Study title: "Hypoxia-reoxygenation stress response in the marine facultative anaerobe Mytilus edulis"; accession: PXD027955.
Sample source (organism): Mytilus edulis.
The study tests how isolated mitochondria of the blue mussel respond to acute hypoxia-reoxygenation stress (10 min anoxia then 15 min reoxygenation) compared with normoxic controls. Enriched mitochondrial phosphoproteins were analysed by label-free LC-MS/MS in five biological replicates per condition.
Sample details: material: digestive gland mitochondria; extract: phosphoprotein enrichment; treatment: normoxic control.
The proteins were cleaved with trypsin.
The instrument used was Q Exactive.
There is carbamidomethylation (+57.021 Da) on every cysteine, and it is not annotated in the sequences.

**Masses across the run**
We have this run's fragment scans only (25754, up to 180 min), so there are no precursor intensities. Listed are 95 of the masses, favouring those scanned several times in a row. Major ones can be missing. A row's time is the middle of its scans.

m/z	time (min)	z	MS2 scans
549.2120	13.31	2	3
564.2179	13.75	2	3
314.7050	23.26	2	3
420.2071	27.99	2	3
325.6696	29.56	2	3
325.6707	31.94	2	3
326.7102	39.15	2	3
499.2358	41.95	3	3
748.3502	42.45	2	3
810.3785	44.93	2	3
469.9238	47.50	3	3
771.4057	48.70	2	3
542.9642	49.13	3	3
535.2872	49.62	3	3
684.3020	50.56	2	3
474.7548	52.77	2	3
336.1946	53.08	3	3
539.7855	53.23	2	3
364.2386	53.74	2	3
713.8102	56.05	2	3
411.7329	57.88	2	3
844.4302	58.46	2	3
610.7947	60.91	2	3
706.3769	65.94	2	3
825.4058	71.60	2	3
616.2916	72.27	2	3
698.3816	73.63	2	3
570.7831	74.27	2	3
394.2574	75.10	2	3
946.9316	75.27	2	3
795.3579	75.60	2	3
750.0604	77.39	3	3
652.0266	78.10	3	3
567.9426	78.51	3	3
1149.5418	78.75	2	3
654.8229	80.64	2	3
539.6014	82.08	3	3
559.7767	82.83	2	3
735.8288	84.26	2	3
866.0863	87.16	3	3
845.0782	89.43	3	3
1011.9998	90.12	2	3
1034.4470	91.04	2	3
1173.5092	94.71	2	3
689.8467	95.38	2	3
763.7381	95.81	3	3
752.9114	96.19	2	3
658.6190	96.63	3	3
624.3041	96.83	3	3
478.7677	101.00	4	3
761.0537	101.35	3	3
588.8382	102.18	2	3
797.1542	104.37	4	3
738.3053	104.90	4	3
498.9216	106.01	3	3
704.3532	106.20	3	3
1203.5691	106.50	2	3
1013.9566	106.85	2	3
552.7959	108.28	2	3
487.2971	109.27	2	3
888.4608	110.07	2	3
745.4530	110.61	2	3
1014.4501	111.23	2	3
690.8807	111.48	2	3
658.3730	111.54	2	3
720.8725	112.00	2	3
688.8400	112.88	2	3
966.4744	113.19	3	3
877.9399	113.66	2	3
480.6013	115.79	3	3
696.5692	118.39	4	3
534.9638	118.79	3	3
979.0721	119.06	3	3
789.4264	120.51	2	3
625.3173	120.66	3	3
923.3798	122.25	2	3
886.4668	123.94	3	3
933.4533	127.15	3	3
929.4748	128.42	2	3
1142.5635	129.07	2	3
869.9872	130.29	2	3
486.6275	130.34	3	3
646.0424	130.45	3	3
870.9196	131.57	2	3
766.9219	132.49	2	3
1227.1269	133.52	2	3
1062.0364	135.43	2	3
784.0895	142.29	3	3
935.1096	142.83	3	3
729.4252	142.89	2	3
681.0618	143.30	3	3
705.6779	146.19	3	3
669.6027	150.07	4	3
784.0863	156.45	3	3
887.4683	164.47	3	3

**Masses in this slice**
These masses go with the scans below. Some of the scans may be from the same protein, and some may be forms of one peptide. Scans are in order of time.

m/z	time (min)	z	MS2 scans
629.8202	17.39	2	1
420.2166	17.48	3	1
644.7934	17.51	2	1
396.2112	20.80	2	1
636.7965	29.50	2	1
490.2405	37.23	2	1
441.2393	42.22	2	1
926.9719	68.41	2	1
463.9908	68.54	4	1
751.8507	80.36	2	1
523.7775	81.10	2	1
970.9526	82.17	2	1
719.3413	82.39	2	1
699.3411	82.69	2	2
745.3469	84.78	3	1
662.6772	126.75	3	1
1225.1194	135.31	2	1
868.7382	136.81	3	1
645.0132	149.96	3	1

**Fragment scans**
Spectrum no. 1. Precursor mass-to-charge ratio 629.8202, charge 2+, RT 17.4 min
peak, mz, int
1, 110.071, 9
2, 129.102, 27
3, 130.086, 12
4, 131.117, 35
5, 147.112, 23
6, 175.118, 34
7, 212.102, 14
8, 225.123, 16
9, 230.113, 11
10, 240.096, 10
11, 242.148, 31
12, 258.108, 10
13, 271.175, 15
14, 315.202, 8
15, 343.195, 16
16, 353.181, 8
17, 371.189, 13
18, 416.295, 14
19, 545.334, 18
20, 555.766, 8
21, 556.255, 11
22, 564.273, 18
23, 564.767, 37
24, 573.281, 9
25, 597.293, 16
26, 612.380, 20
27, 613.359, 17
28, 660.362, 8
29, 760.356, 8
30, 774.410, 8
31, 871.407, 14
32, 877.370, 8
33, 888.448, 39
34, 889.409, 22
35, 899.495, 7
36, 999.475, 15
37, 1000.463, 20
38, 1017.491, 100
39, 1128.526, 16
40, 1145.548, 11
Fragment assignments:
mz,ion
147.112,y1 +K
416.295,y3 +LR
545.334,y4 +E
660.362,y5 +D
774.410,y6 +N
888.448,y7 +N
1017.491,y8 +E
1145.548,y9 +Q
573.281,y9++
242.148,b2 +IQ
371.189,b3 +E
129.102,y1-H2O
130.086,y1-NH3
999.475,y8-H2O
1000.463,y8-NH3
1128.526,y9-NH3
564.273,y9-H2O++
564.767,y9-NH3++
225.123,b2-NH3
353.181,b3-H2O
343.195,a3
230.113,internal QE-CO
240.096,internal QE-H2O
258.108,internal QE
Call: IQENNDELRK
P(correct): 99%

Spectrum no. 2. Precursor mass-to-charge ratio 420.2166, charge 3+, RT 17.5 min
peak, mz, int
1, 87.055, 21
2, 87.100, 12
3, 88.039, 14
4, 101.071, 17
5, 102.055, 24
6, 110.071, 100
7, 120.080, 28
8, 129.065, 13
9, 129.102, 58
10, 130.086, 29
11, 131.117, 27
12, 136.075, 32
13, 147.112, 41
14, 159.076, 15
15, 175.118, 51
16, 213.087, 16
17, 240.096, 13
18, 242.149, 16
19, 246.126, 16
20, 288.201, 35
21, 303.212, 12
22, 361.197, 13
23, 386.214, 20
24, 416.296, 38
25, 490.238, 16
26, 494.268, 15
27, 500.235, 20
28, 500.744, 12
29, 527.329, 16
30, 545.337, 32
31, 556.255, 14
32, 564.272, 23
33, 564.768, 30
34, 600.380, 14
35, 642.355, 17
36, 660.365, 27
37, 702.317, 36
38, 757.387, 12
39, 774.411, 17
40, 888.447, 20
The same neutral mass as scan 1, in a different charge state and at about the same time. Recurring here: that scan's b2, y1, y3, y4, y5, y6 and y7.
Fragment assignments:
mz,ion
147.112,y1 +K
303.212,y2 +R
416.296,y3 +L
545.337,y4 +E
660.365,y5 +D
774.411,y6 +N
888.447,y7 +N
242.149,b2 +IQ
129.102,y1-H2O
130.086,y1-NH3
527.329,y4-H2O
642.355,y5-H2O
757.387,y6-NH3
564.272,y9-H2O++
564.768,y9-NH3++
87.055,imm(N)
88.039,imm(D)
101.071,imm(Q)
102.055,imm(E)
Call: IQENNDELRK
P(correct): 99%

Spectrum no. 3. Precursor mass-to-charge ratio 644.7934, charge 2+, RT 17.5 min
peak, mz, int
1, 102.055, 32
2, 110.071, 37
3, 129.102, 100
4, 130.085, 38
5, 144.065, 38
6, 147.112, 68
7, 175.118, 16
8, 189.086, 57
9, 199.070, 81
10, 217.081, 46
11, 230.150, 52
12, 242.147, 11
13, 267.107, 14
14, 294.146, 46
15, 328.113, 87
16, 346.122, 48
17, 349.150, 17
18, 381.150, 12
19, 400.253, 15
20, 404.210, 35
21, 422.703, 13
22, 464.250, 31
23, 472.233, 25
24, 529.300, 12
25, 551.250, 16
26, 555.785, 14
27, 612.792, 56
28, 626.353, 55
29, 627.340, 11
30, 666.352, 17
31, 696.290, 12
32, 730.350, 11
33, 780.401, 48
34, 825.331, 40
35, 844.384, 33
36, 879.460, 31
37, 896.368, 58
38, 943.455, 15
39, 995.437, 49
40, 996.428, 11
Fragment assignments:
mz,ion
147.112,y1 +K
294.146,y2 +M[+15.9949]
464.250,y4 +AV
730.350,y6 +HE
844.384,y7 +N
422.703,y7++
943.455,y8 +V
472.233,y8++
217.081,b2 +DT
346.122,b3 +E
696.290,b6 +VNH
825.331,b7 +E
896.368,b8 +A
995.437,b9 +V
129.102,y1-H2O
130.085,y1-NH3
230.150,y2-CH4SO
400.253,y4-CH4SO
666.352,y6-CH4SO
879.460,y8-CH4SO
199.070,b2-H2O
328.113,b3-H2O
189.086,a2
612.792,prec-CH4SO++
267.107,internal HE
381.150,internal NHE
102.055,imm(E)
110.071,imm(H)
Call: DTEVNHEAVM[+15.9949]K
P(correct): 99%

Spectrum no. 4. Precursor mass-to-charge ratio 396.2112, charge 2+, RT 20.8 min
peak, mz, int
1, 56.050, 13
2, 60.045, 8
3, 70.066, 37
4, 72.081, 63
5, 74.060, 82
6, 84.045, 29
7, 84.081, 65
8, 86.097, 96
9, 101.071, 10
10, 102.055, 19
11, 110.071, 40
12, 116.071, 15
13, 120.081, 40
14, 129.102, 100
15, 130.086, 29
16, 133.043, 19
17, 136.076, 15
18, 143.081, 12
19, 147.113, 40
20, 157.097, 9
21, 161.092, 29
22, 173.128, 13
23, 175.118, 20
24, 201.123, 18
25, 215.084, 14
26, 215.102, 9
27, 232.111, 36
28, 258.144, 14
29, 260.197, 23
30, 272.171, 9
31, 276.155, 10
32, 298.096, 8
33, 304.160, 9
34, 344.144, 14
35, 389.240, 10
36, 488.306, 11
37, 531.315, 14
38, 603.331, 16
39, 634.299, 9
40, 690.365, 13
Fragment assignments:
mz,ion
147.113,y1 +K
260.197,y2 +I
389.240,y3 +E
603.331,y5 +VD
690.365,y6 +S
129.102,y1-H2O
130.086,y1-NH3
74.060,a1
161.092,a2
344.144,internal VDE
60.045,imm(S)
72.081,imm(V)
84.045,imm(E-H2O)
84.081,imm(K-NH3)
86.097,imm(L/I)
102.055,imm(E)
Call: TSVDEIK
P(correct): 50%
Not ruled out: TSVVEEK 35%

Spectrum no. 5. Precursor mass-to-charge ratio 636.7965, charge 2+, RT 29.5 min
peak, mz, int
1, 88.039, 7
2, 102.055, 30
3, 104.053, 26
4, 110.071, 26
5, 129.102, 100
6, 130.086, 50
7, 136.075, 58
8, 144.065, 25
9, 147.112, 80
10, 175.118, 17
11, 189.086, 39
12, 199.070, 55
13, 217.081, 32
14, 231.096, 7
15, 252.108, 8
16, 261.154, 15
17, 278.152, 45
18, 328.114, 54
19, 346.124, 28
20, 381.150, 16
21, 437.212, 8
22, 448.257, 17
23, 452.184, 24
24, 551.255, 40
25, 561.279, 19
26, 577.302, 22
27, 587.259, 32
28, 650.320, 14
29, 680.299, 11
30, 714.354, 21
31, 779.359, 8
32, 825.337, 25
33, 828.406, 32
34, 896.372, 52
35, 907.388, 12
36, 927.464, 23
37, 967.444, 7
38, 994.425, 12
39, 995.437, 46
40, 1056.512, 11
Against scan 3, this peptide measures about 15.99 Da lighter. The peaks in common include that scan's b2, b3, b7, b8, b9 and y1. Moved by the same mass: that scan's y2 to 278.152, y4 to 448.257, y6 to 714.354, y7 to 828.406, y8 to 927.464.
Fragment assignments:
mz,ion
147.112,y1 +K
278.152,y2 +M
448.257,y4 +AV
577.302,y5 +E
714.354,y6 +H
828.406,y7 +N
927.464,y8 +V
1056.512,y9 +E
217.081,b2 +DT
346.124,b3 +E
825.337,b7
896.372,b8 +A
995.437,b9 +V
129.102,y1-H2O
130.086,y1-NH3
199.070,b2-H2O
328.114,b3-H2O
88.039,a1
189.086,a2
967.444,a9
231.096,internal TE
252.108,internal NH
381.150,internal NHE
437.212,internal HEAV
452.184,internal NHEA
102.055,imm(E)
104.053,imm(M)
110.071,imm(H)
Call: DTEVNHEAVMK
P(correct): 99%

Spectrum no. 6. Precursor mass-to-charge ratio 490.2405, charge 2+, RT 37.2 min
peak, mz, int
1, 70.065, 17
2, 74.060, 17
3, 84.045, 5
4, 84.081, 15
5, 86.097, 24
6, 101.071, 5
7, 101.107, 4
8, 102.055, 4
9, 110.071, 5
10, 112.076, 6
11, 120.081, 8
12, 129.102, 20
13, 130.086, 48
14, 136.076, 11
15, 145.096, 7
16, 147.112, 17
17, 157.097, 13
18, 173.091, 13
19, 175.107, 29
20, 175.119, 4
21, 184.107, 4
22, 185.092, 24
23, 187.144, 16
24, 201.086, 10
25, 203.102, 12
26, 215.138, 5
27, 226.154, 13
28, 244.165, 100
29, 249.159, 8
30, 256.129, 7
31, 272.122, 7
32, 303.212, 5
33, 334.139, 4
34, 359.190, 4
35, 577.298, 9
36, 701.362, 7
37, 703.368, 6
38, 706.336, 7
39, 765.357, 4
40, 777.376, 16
Fragment assignments:
mz,ion
147.112,y1 +K
244.165,y2 +P
359.190,y3 +D
577.298,y5 +AF
706.336,y6 +E
777.376,y7 +A
203.102,b2 +TT
129.102,y1-H2O
130.086,y1-NH3
226.154,y2-H2O
185.092,b2-H2O
256.129,b3-H2O
74.060,a1
175.107,a2
145.096,internal TA-CO
173.091,internal TA
201.086,internal AE
272.122,internal AEA
334.139,internal AFD
70.065,imm(P)
84.045,imm(E-H2O)
84.081,imm(K-NH3)
101.107,imm(K)
102.055,imm(E)
120.081,imm(F)
Call: TTAEAFDPK
P(correct): 99%

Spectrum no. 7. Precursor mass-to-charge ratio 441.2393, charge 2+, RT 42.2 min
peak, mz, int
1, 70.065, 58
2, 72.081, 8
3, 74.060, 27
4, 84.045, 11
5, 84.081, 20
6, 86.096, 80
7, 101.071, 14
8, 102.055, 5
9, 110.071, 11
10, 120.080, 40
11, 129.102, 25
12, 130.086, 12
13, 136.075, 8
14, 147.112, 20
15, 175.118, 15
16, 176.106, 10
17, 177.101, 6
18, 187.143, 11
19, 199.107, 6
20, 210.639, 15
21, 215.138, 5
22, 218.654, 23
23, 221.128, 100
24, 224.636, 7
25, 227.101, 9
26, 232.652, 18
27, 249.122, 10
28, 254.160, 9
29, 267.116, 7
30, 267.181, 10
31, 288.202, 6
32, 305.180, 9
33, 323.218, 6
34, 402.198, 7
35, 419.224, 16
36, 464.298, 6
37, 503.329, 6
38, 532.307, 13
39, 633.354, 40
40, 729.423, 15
Fragment assignments:
mz,ion
147.112,y1 +K
305.180,y3 +GT
419.224,y4 +N
532.307,y5 +L
633.354,y6 +T
249.122,b2 +TF
129.102,y1-H2O
130.086,y1-NH3
402.198,y4-NH3
74.060,a1
221.128,a2
187.143,internal TL-CO
215.138,internal TL
84.081,imm(K-NH3)
86.096,imm(L/I)
120.080,imm(F)
Call: TFTLNGTK
P(correct): 99%

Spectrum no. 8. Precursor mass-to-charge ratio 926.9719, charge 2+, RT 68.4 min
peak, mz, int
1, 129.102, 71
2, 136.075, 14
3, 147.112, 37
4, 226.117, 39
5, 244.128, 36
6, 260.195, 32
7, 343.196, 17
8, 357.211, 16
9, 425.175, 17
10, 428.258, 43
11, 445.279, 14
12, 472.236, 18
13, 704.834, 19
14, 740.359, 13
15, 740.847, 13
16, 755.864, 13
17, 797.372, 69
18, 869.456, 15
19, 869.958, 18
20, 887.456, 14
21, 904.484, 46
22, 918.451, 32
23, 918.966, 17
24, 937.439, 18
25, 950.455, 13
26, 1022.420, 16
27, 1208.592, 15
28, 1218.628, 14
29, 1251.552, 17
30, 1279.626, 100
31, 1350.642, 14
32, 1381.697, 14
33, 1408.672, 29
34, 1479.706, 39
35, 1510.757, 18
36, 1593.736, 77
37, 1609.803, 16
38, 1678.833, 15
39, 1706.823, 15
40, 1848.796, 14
Fragment assignments:
mz,ion
147.112,y1 +K
260.195,y2 +L
445.279,y4 +AN
1218.628,y10
1381.697,y11 +Y
1510.757,y12 +E
755.864,y12++
1609.803,y13 +V
869.456,y14++ +K
244.128,b2 +DK
343.196,b3 +V
472.236,b4 +E
904.484,b7 +YLR
1279.626,b10 +PYD
1408.672,b11 +E
704.834,b11++
1479.706,b12 +A
740.359,b12++
1593.736,b13 +N
797.372,b13++
1706.823,b14 +L
129.102,y1-H2O
357.211,y3-NH3
226.117,b2-H2O
887.456,b7-NH3
1678.833,a14
918.451,prec-NH3++
136.075,imm(Y)
869.958,y14++ isotope
Call: DKVEYLRPYDEANLK
P(correct): 99%

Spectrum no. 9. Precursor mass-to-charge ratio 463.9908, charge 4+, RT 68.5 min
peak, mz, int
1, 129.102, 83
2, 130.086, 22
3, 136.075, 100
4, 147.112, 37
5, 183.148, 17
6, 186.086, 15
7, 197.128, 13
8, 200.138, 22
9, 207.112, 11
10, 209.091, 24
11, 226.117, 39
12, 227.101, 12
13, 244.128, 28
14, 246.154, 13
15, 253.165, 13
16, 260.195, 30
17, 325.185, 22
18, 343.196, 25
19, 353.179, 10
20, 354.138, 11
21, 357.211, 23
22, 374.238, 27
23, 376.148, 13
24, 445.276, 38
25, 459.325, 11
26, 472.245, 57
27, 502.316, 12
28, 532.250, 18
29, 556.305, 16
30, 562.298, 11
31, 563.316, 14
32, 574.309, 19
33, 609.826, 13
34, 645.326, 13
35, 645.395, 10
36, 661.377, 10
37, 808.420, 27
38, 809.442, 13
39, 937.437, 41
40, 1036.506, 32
The same neutral mass as scan 8, at another charge and at about the same time. Shared peaks include that scan's b2, b3, y1, y2 and y4.
Fragment assignments:
mz,ion
147.112,y1 +K
260.195,y2 +L
374.238,y3 +N
445.276,y4 +A
609.826,y10++
244.128,b2 +DK
343.196,b3 +V
129.102,y1-H2O
130.086,y1-NH3
357.211,y3-NH3
556.305,y5-H2O
226.117,b2-H2O
227.101,b2-NH3
325.185,b3-H2O
186.086,internal AN
376.148,internal PYD
532.250,internal RPYD
562.298,internal EYLR
136.075,imm(Y)
Call: DKVEYLRPYDEANLK
P(correct): 99%

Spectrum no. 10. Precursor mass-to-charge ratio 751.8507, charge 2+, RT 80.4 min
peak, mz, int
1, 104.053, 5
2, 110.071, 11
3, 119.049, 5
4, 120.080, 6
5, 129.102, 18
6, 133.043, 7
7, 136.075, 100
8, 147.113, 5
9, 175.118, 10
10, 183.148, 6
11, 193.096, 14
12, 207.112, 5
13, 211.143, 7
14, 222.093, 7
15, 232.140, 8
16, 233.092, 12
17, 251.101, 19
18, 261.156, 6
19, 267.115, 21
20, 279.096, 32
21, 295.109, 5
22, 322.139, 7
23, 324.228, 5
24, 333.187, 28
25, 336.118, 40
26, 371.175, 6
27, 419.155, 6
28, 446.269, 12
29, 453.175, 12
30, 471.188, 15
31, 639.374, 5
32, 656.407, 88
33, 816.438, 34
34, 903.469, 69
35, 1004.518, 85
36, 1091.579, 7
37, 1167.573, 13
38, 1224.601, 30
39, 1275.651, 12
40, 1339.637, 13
Fragment assignments:
mz,ion
175.118,y1 +R
232.140,y2 +G
333.187,y3 +T
446.269,y4 +I
656.407,y6 +PL
816.438,y7 +C
903.469,y8 +S
1004.518,y9 +T
1167.573,y10 +Y
1224.601,y11 +G
1339.637,y12 +D
279.096,b2 +YD
336.118,b3 +G
639.374,y6-NH3
251.101,a2
183.148,internal PL-CO
211.143,internal PL
322.139,internal GYT
324.228,internal PLI
371.175,internal CPL
133.043,imm(C(cam))
136.075,imm(Y)
Call: YDGYTSCPLITGR
P(correct): 99%

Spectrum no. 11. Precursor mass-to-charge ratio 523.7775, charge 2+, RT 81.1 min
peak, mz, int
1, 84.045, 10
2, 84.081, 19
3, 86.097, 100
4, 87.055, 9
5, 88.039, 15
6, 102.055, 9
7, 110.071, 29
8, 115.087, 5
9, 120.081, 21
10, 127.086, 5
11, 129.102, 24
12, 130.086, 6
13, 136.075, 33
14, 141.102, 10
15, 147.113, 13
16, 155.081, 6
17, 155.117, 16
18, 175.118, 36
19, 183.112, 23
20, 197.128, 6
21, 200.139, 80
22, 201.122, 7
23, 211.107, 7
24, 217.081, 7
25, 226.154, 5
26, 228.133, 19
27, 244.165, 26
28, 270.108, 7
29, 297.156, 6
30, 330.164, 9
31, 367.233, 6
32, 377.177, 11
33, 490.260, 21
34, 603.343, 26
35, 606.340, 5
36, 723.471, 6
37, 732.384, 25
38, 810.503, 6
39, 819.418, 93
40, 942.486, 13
Fragment assignments:
mz,ion
175.118,y1 +R
377.177,y3 +SD
490.260,y4 +L
603.343,y5 +I
732.384,y6 +E
819.418,y7 +S
228.133,b2 +NL
211.107,b2-NH3
297.156,b3-H2O
87.055,a1
200.139,a2
183.112,internal LS-H2O
201.122,internal LS
217.081,internal SE
330.164,internal LSE
84.045,imm(E-H2O)
86.097,imm(L/I)
88.039,imm(D)
102.055,imm(E)
Call: NLSEILSDR
P(correct): 99%

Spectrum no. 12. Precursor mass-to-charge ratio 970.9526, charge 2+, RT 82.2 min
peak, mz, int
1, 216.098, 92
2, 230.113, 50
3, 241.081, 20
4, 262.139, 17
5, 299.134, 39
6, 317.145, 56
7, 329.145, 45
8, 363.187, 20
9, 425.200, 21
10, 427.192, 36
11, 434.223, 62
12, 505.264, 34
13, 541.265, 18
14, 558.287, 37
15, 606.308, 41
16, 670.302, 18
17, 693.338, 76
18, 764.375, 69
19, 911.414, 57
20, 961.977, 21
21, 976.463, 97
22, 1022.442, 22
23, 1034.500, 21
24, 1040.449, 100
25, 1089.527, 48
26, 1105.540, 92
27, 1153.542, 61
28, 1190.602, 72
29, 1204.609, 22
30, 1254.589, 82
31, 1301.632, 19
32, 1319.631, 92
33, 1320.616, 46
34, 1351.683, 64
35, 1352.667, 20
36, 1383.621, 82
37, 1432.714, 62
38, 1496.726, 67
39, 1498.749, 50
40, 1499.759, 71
Fragment assignments:
mz,ion
262.139,y2 +DK
363.187,y3 +T
434.223,y4 +A
505.264,y5 +A
606.308,y6 +T
693.338,y7 +S
764.375,y8 +A
911.414,y9 +M[+15.9949]
1040.449,y10 +E
1153.542,y11 +L
1254.589,y12 +T
1383.621,y13 +E
1496.726,y14 +L
216.098,b2 +TN
317.145,b3 +T
558.287,b5 +QL
976.463,y10-CH4SO
1022.442,y10-H2O
1319.631,y13-CH4SO
1432.714,y14-CH4SO
299.134,b3-H2O
427.192,b4-H2O
541.265,b5-NH3
670.302,b6-NH3
230.113,internal TQ
Call: TNTQLETLEM[+15.9949]ASTAATDK
P(correct): 90%

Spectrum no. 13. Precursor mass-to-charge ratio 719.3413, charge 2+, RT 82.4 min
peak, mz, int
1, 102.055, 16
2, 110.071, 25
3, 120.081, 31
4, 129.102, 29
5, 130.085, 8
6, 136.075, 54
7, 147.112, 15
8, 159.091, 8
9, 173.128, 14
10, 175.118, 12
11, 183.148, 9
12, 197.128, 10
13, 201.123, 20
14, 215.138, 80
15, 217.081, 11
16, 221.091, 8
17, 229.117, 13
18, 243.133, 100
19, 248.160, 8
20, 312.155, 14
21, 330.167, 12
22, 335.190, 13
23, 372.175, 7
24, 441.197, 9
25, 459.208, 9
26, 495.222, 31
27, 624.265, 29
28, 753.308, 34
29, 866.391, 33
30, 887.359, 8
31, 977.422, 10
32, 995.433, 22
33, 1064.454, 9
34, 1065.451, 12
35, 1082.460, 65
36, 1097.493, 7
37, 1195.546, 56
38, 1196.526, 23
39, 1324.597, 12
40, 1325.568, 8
Fragment assignments:
mz,ion
147.112,y1 +K
248.160,y2 +T
335.190,y3 +S
495.222,y4 +C
624.265,y5 +E
753.308,y6 +E
866.391,y7 +L
995.433,y8 +E
1082.460,y9 +S
1195.546,y10 +L
1324.597,y11 +E
243.133,b2 +IE
129.102,y1-H2O
130.085,y1-NH3
977.422,y8-H2O
1064.454,y9-H2O
215.138,a2
173.128,internal LS-CO
201.123,internal LS
217.081,internal SE
312.155,internal ELS-H2O
330.167,internal ELS
372.175,internal ELE
459.208,internal ELSE
102.055,imm(E)
Call: IELSELEECSTK
P(correct): 99%

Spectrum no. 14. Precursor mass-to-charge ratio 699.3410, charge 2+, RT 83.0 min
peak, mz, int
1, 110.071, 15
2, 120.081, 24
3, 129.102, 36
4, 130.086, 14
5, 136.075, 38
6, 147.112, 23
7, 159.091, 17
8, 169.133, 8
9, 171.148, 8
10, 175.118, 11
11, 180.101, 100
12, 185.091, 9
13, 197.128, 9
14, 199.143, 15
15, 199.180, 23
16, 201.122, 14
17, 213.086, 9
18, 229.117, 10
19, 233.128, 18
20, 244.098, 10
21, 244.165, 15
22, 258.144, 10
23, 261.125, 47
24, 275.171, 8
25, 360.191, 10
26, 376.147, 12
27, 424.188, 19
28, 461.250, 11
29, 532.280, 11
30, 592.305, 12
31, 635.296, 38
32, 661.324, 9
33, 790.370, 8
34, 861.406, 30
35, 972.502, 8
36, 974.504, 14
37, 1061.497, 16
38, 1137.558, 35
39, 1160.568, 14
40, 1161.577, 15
Fragment assignments:
mz,ion
147.112,y1 +K
275.171,y2 +Q
461.250,y3 +W
532.280,y4 +A
661.324,y5 +E
790.370,y6 +E
861.406,y7 +A
974.504,y8 +L
1137.558,y9 +Y
261.125,b2 +IM[+15.9949]
424.188,b3 +Y
129.102,y1-H2O
130.086,y1-NH3
258.144,y2-NH3
197.128,b2-CH4SO
360.191,b3-CH4SO
233.128,a2
136.075,imm(Y)
159.091,imm(W)
Call: IM[+15.9949]YLAEEAWQK
P(correct): 99%

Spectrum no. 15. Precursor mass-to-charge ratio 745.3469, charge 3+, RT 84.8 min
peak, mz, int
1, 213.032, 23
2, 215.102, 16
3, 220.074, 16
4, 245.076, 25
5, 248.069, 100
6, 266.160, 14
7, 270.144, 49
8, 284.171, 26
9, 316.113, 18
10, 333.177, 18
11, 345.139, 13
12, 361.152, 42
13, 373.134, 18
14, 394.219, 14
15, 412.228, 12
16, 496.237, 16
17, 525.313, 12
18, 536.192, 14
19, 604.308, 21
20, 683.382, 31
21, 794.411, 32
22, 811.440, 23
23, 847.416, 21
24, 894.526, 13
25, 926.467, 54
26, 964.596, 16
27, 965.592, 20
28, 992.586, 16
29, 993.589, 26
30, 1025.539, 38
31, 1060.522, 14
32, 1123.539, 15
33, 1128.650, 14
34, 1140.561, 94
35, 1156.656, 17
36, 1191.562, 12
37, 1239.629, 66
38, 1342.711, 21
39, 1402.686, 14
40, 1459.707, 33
Fragment assignments:
mz,ion
284.171,y2 +HK
412.228,y3 +Q
525.313,y4 +L
683.382,y6 +GT
811.440,y7 +Q
926.467,y8 +D
1025.539,y9 +V
1140.561,y10 +D
1239.629,y11 +V
1402.686,y12 +Y
1459.707,y13 +G
248.069,b2 +SC
361.152,b3 +L
266.160,y2-H2O
394.219,y3-H2O
794.411,y7-NH3
1123.539,y10-NH3
220.074,a2
215.102,internal VD
245.076,internal DE
316.113,internal DEA
373.134,internal DEAG
Call: SCLVDEAGYVDVDQGTLQHK
P(correct): 99%

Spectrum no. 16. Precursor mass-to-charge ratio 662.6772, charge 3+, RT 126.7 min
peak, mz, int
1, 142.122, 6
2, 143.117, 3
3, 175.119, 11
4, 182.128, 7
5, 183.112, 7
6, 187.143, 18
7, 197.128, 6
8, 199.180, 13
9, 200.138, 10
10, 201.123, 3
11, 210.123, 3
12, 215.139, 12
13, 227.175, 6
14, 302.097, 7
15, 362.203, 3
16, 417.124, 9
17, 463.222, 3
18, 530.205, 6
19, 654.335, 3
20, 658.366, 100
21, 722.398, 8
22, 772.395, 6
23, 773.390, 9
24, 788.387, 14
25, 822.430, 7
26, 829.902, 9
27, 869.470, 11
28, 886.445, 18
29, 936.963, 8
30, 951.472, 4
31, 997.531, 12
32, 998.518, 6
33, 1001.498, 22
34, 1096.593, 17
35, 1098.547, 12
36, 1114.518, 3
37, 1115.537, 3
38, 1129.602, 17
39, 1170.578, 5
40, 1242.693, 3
Fragment assignments:
mz,ion
175.119,y1 +R
658.366,y5
773.390,y6 +D
1001.498,y8 +DL
1129.602,y9 +K
1242.693,y10 +I
772.395,y13++ +GED
829.902,y14++ +D
886.445,y15++ +L
936.963,y16++ +T
215.139,b2 +IT
197.128,b2-H2O
187.143,a2
302.097,internal DGE
417.124,internal DGED
Call: ITLDGEDIKDLDPSWLR
P(correct): 99%

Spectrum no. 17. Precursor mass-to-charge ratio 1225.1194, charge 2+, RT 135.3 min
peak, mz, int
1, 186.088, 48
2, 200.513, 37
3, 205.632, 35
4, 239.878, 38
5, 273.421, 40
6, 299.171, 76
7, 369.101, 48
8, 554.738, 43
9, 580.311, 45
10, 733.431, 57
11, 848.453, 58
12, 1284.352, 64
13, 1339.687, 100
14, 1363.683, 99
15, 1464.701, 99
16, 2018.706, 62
Fragment assignments:
mz,ion
733.431,y6
848.453,y7 +D
1363.683,y13
186.088,b2 +NA
299.171,b3 +I
580.311,b7-NH3
Call: NAIAGGIFNDLGSGSNIDLCVITK
P(correct): 60%

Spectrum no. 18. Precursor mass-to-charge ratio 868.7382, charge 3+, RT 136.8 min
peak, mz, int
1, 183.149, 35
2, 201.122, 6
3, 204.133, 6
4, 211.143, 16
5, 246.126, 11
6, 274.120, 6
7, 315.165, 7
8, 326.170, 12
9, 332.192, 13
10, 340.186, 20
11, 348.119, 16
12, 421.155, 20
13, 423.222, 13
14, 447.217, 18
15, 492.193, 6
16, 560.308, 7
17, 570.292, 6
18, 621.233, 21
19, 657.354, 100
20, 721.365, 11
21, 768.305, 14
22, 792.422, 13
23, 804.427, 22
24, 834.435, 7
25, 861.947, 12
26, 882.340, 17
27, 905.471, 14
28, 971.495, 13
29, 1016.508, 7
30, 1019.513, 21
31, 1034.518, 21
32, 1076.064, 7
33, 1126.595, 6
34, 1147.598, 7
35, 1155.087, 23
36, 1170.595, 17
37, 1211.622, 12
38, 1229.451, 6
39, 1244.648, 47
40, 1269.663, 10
Fragment assignments:
mz,ion
204.133,y2 +GK
332.192,y3 +Q
447.217,y4 +D
560.308,y5 +I
657.354,y6 +P
804.427,y7 +F
905.471,y8 +T
1034.518,y9 +E
1147.598,y10 +L
1244.648,y11 +P
274.120,b2 +CI
421.155,b3 +M[+15.9949]
492.193,b4 +A
621.233,b5 +E
768.305,b6 +F
882.340,b7 +N
315.165,y3-NH3
1016.508,y9-H2O
1229.451,b10-H2O
246.126,a2
183.149,internal LP-CO
201.122,internal SL
211.143,internal LP
326.170,internal PID
340.186,internal PLE
348.119,internal M[+15.9949]AE
Call: CIM[+15.9949]AEFNYDSLPLETFPIDQGK
P(correct): 99%

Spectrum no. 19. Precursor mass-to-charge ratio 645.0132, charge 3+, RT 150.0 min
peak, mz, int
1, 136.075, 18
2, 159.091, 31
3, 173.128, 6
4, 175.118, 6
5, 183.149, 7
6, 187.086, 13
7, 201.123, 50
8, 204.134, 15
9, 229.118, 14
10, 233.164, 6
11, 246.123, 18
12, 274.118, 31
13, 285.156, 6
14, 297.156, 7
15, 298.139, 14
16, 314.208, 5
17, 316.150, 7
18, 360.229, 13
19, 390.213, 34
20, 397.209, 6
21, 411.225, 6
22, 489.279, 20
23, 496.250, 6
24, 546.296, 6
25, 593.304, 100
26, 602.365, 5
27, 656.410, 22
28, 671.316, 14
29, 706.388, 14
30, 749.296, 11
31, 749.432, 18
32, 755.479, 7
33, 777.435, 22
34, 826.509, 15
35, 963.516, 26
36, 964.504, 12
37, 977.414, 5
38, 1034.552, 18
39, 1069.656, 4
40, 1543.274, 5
Fragment assignments:
mz,ion
204.134,y2 +GK
390.213,y3 +W
489.279,y4 +V
602.365,y5 +I
749.432,y6 +F
963.516,y8 +DV
1034.552,y9 +A
274.118,b2 +SW
671.316,b6-H2O
246.123,a2
360.229,internal VFI
397.209,internal PIAD
159.091,imm(W)
Call: SWITNSPIADVFIVWGK
P(correct): 99%
Likely interfering peptide: DISLLVEQAWAIPTYGR, 3+, precursor 644.68. Ions: y1 175.118, b2 229.118, b3 316.150, y4 496.250, y5 593.304, y6 706.388

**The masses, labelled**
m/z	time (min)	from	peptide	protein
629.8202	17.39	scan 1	IQENNDELRK	TMOD (A0A8S3QS36)
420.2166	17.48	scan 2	IQENNDELRK	TMOD (A0A8S3QS36)
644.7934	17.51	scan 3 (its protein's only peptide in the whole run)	DTEVNHEAVM[+15.9949]K	Eukaryotic translation initiation factor 3 subunit C (A0A8S3UKB2) (rests on one peptide)
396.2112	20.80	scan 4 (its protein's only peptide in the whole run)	TSVDEIK (only a guess)	Ig-like domain-containing protein (A0A8S3SGC6), if the peptide is right (rests on one peptide)
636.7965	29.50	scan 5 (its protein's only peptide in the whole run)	DTEVNHEAVMK	Eukaryotic translation initiation factor 3 subunit C (A0A8S3UKB2) (rests on one peptide)
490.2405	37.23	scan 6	TTAEAFDPK	SQOR (A0A8S3T3V0)
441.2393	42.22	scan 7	TFTLNGTK	glutaryl-CoA dehydrogenase (ETF) (A0A8S3SK48)
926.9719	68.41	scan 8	DKVEYLRPYDEANLK	proteasome endopeptidase complex (A0A8S3RG78)
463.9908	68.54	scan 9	DKVEYLRPYDEANLK	proteasome endopeptidase complex (A0A8S3RG78)
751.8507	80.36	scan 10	YDGYTSCPLITGR	SQOR (A0A8S3T3V0)
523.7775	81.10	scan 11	NLSEILSDR	STOM (A0A8S3QC09)
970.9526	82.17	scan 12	TNTQLETLEM[+15.9949]ASTAATDK	TMOD (A0A8S3QS36)
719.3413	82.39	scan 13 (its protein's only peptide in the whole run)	IELSELEECSTK	FYB (A0A8S3QEH7) (rests on one peptide)
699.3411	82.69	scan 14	IM[+15.9949]YLAEEAWQK	SQOR (A0A8S3T3V0)
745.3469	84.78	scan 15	SCLVDEAGYVDVDQGTLQHK	SQOR (A0A8S3T3V0)
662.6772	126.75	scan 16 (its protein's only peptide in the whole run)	ITLDGEDIKDLDPSWLR	ABCB8 (A0A8S3TLP8) (rests on one peptide)
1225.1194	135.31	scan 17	NAIAGGIFNDLGSGSNIDLCVITK (uncertain)	proteasome endopeptidase complex (A0A8S3RG78), if the peptide is right
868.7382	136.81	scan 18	CIM[+15.9949]AEFNYDSLPLETFPIDQGK	SQOR (A0A8S3T3V0)
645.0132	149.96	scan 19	SWITNSPIADVFIVWGK	glutaryl-CoA dehydrogenase (ETF) (A0A8S3SK48)

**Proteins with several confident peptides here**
- Scans 1, 2 and 12: 2 peptides of TMOD (MEDL_14474, A0A8S3QS36). These scans cover residues 190-207 and 301-310 of its 316 residues.
- Scans 6, 10, 14, 15 and 18: 5 peptides of SQOR (MEDL_41489, A0A8S3T3V0). These scans cover residues 102-110, 195-205, 310-329, 376-388 and 391-412 of its 435 residues.
- Scans 7 and 19: 2 peptides of glutaryl-CoA dehydrogenase (ETF) (MEDL_34585, A0A8S3SK48). These scans cover residues 201-225 of its 437 residues.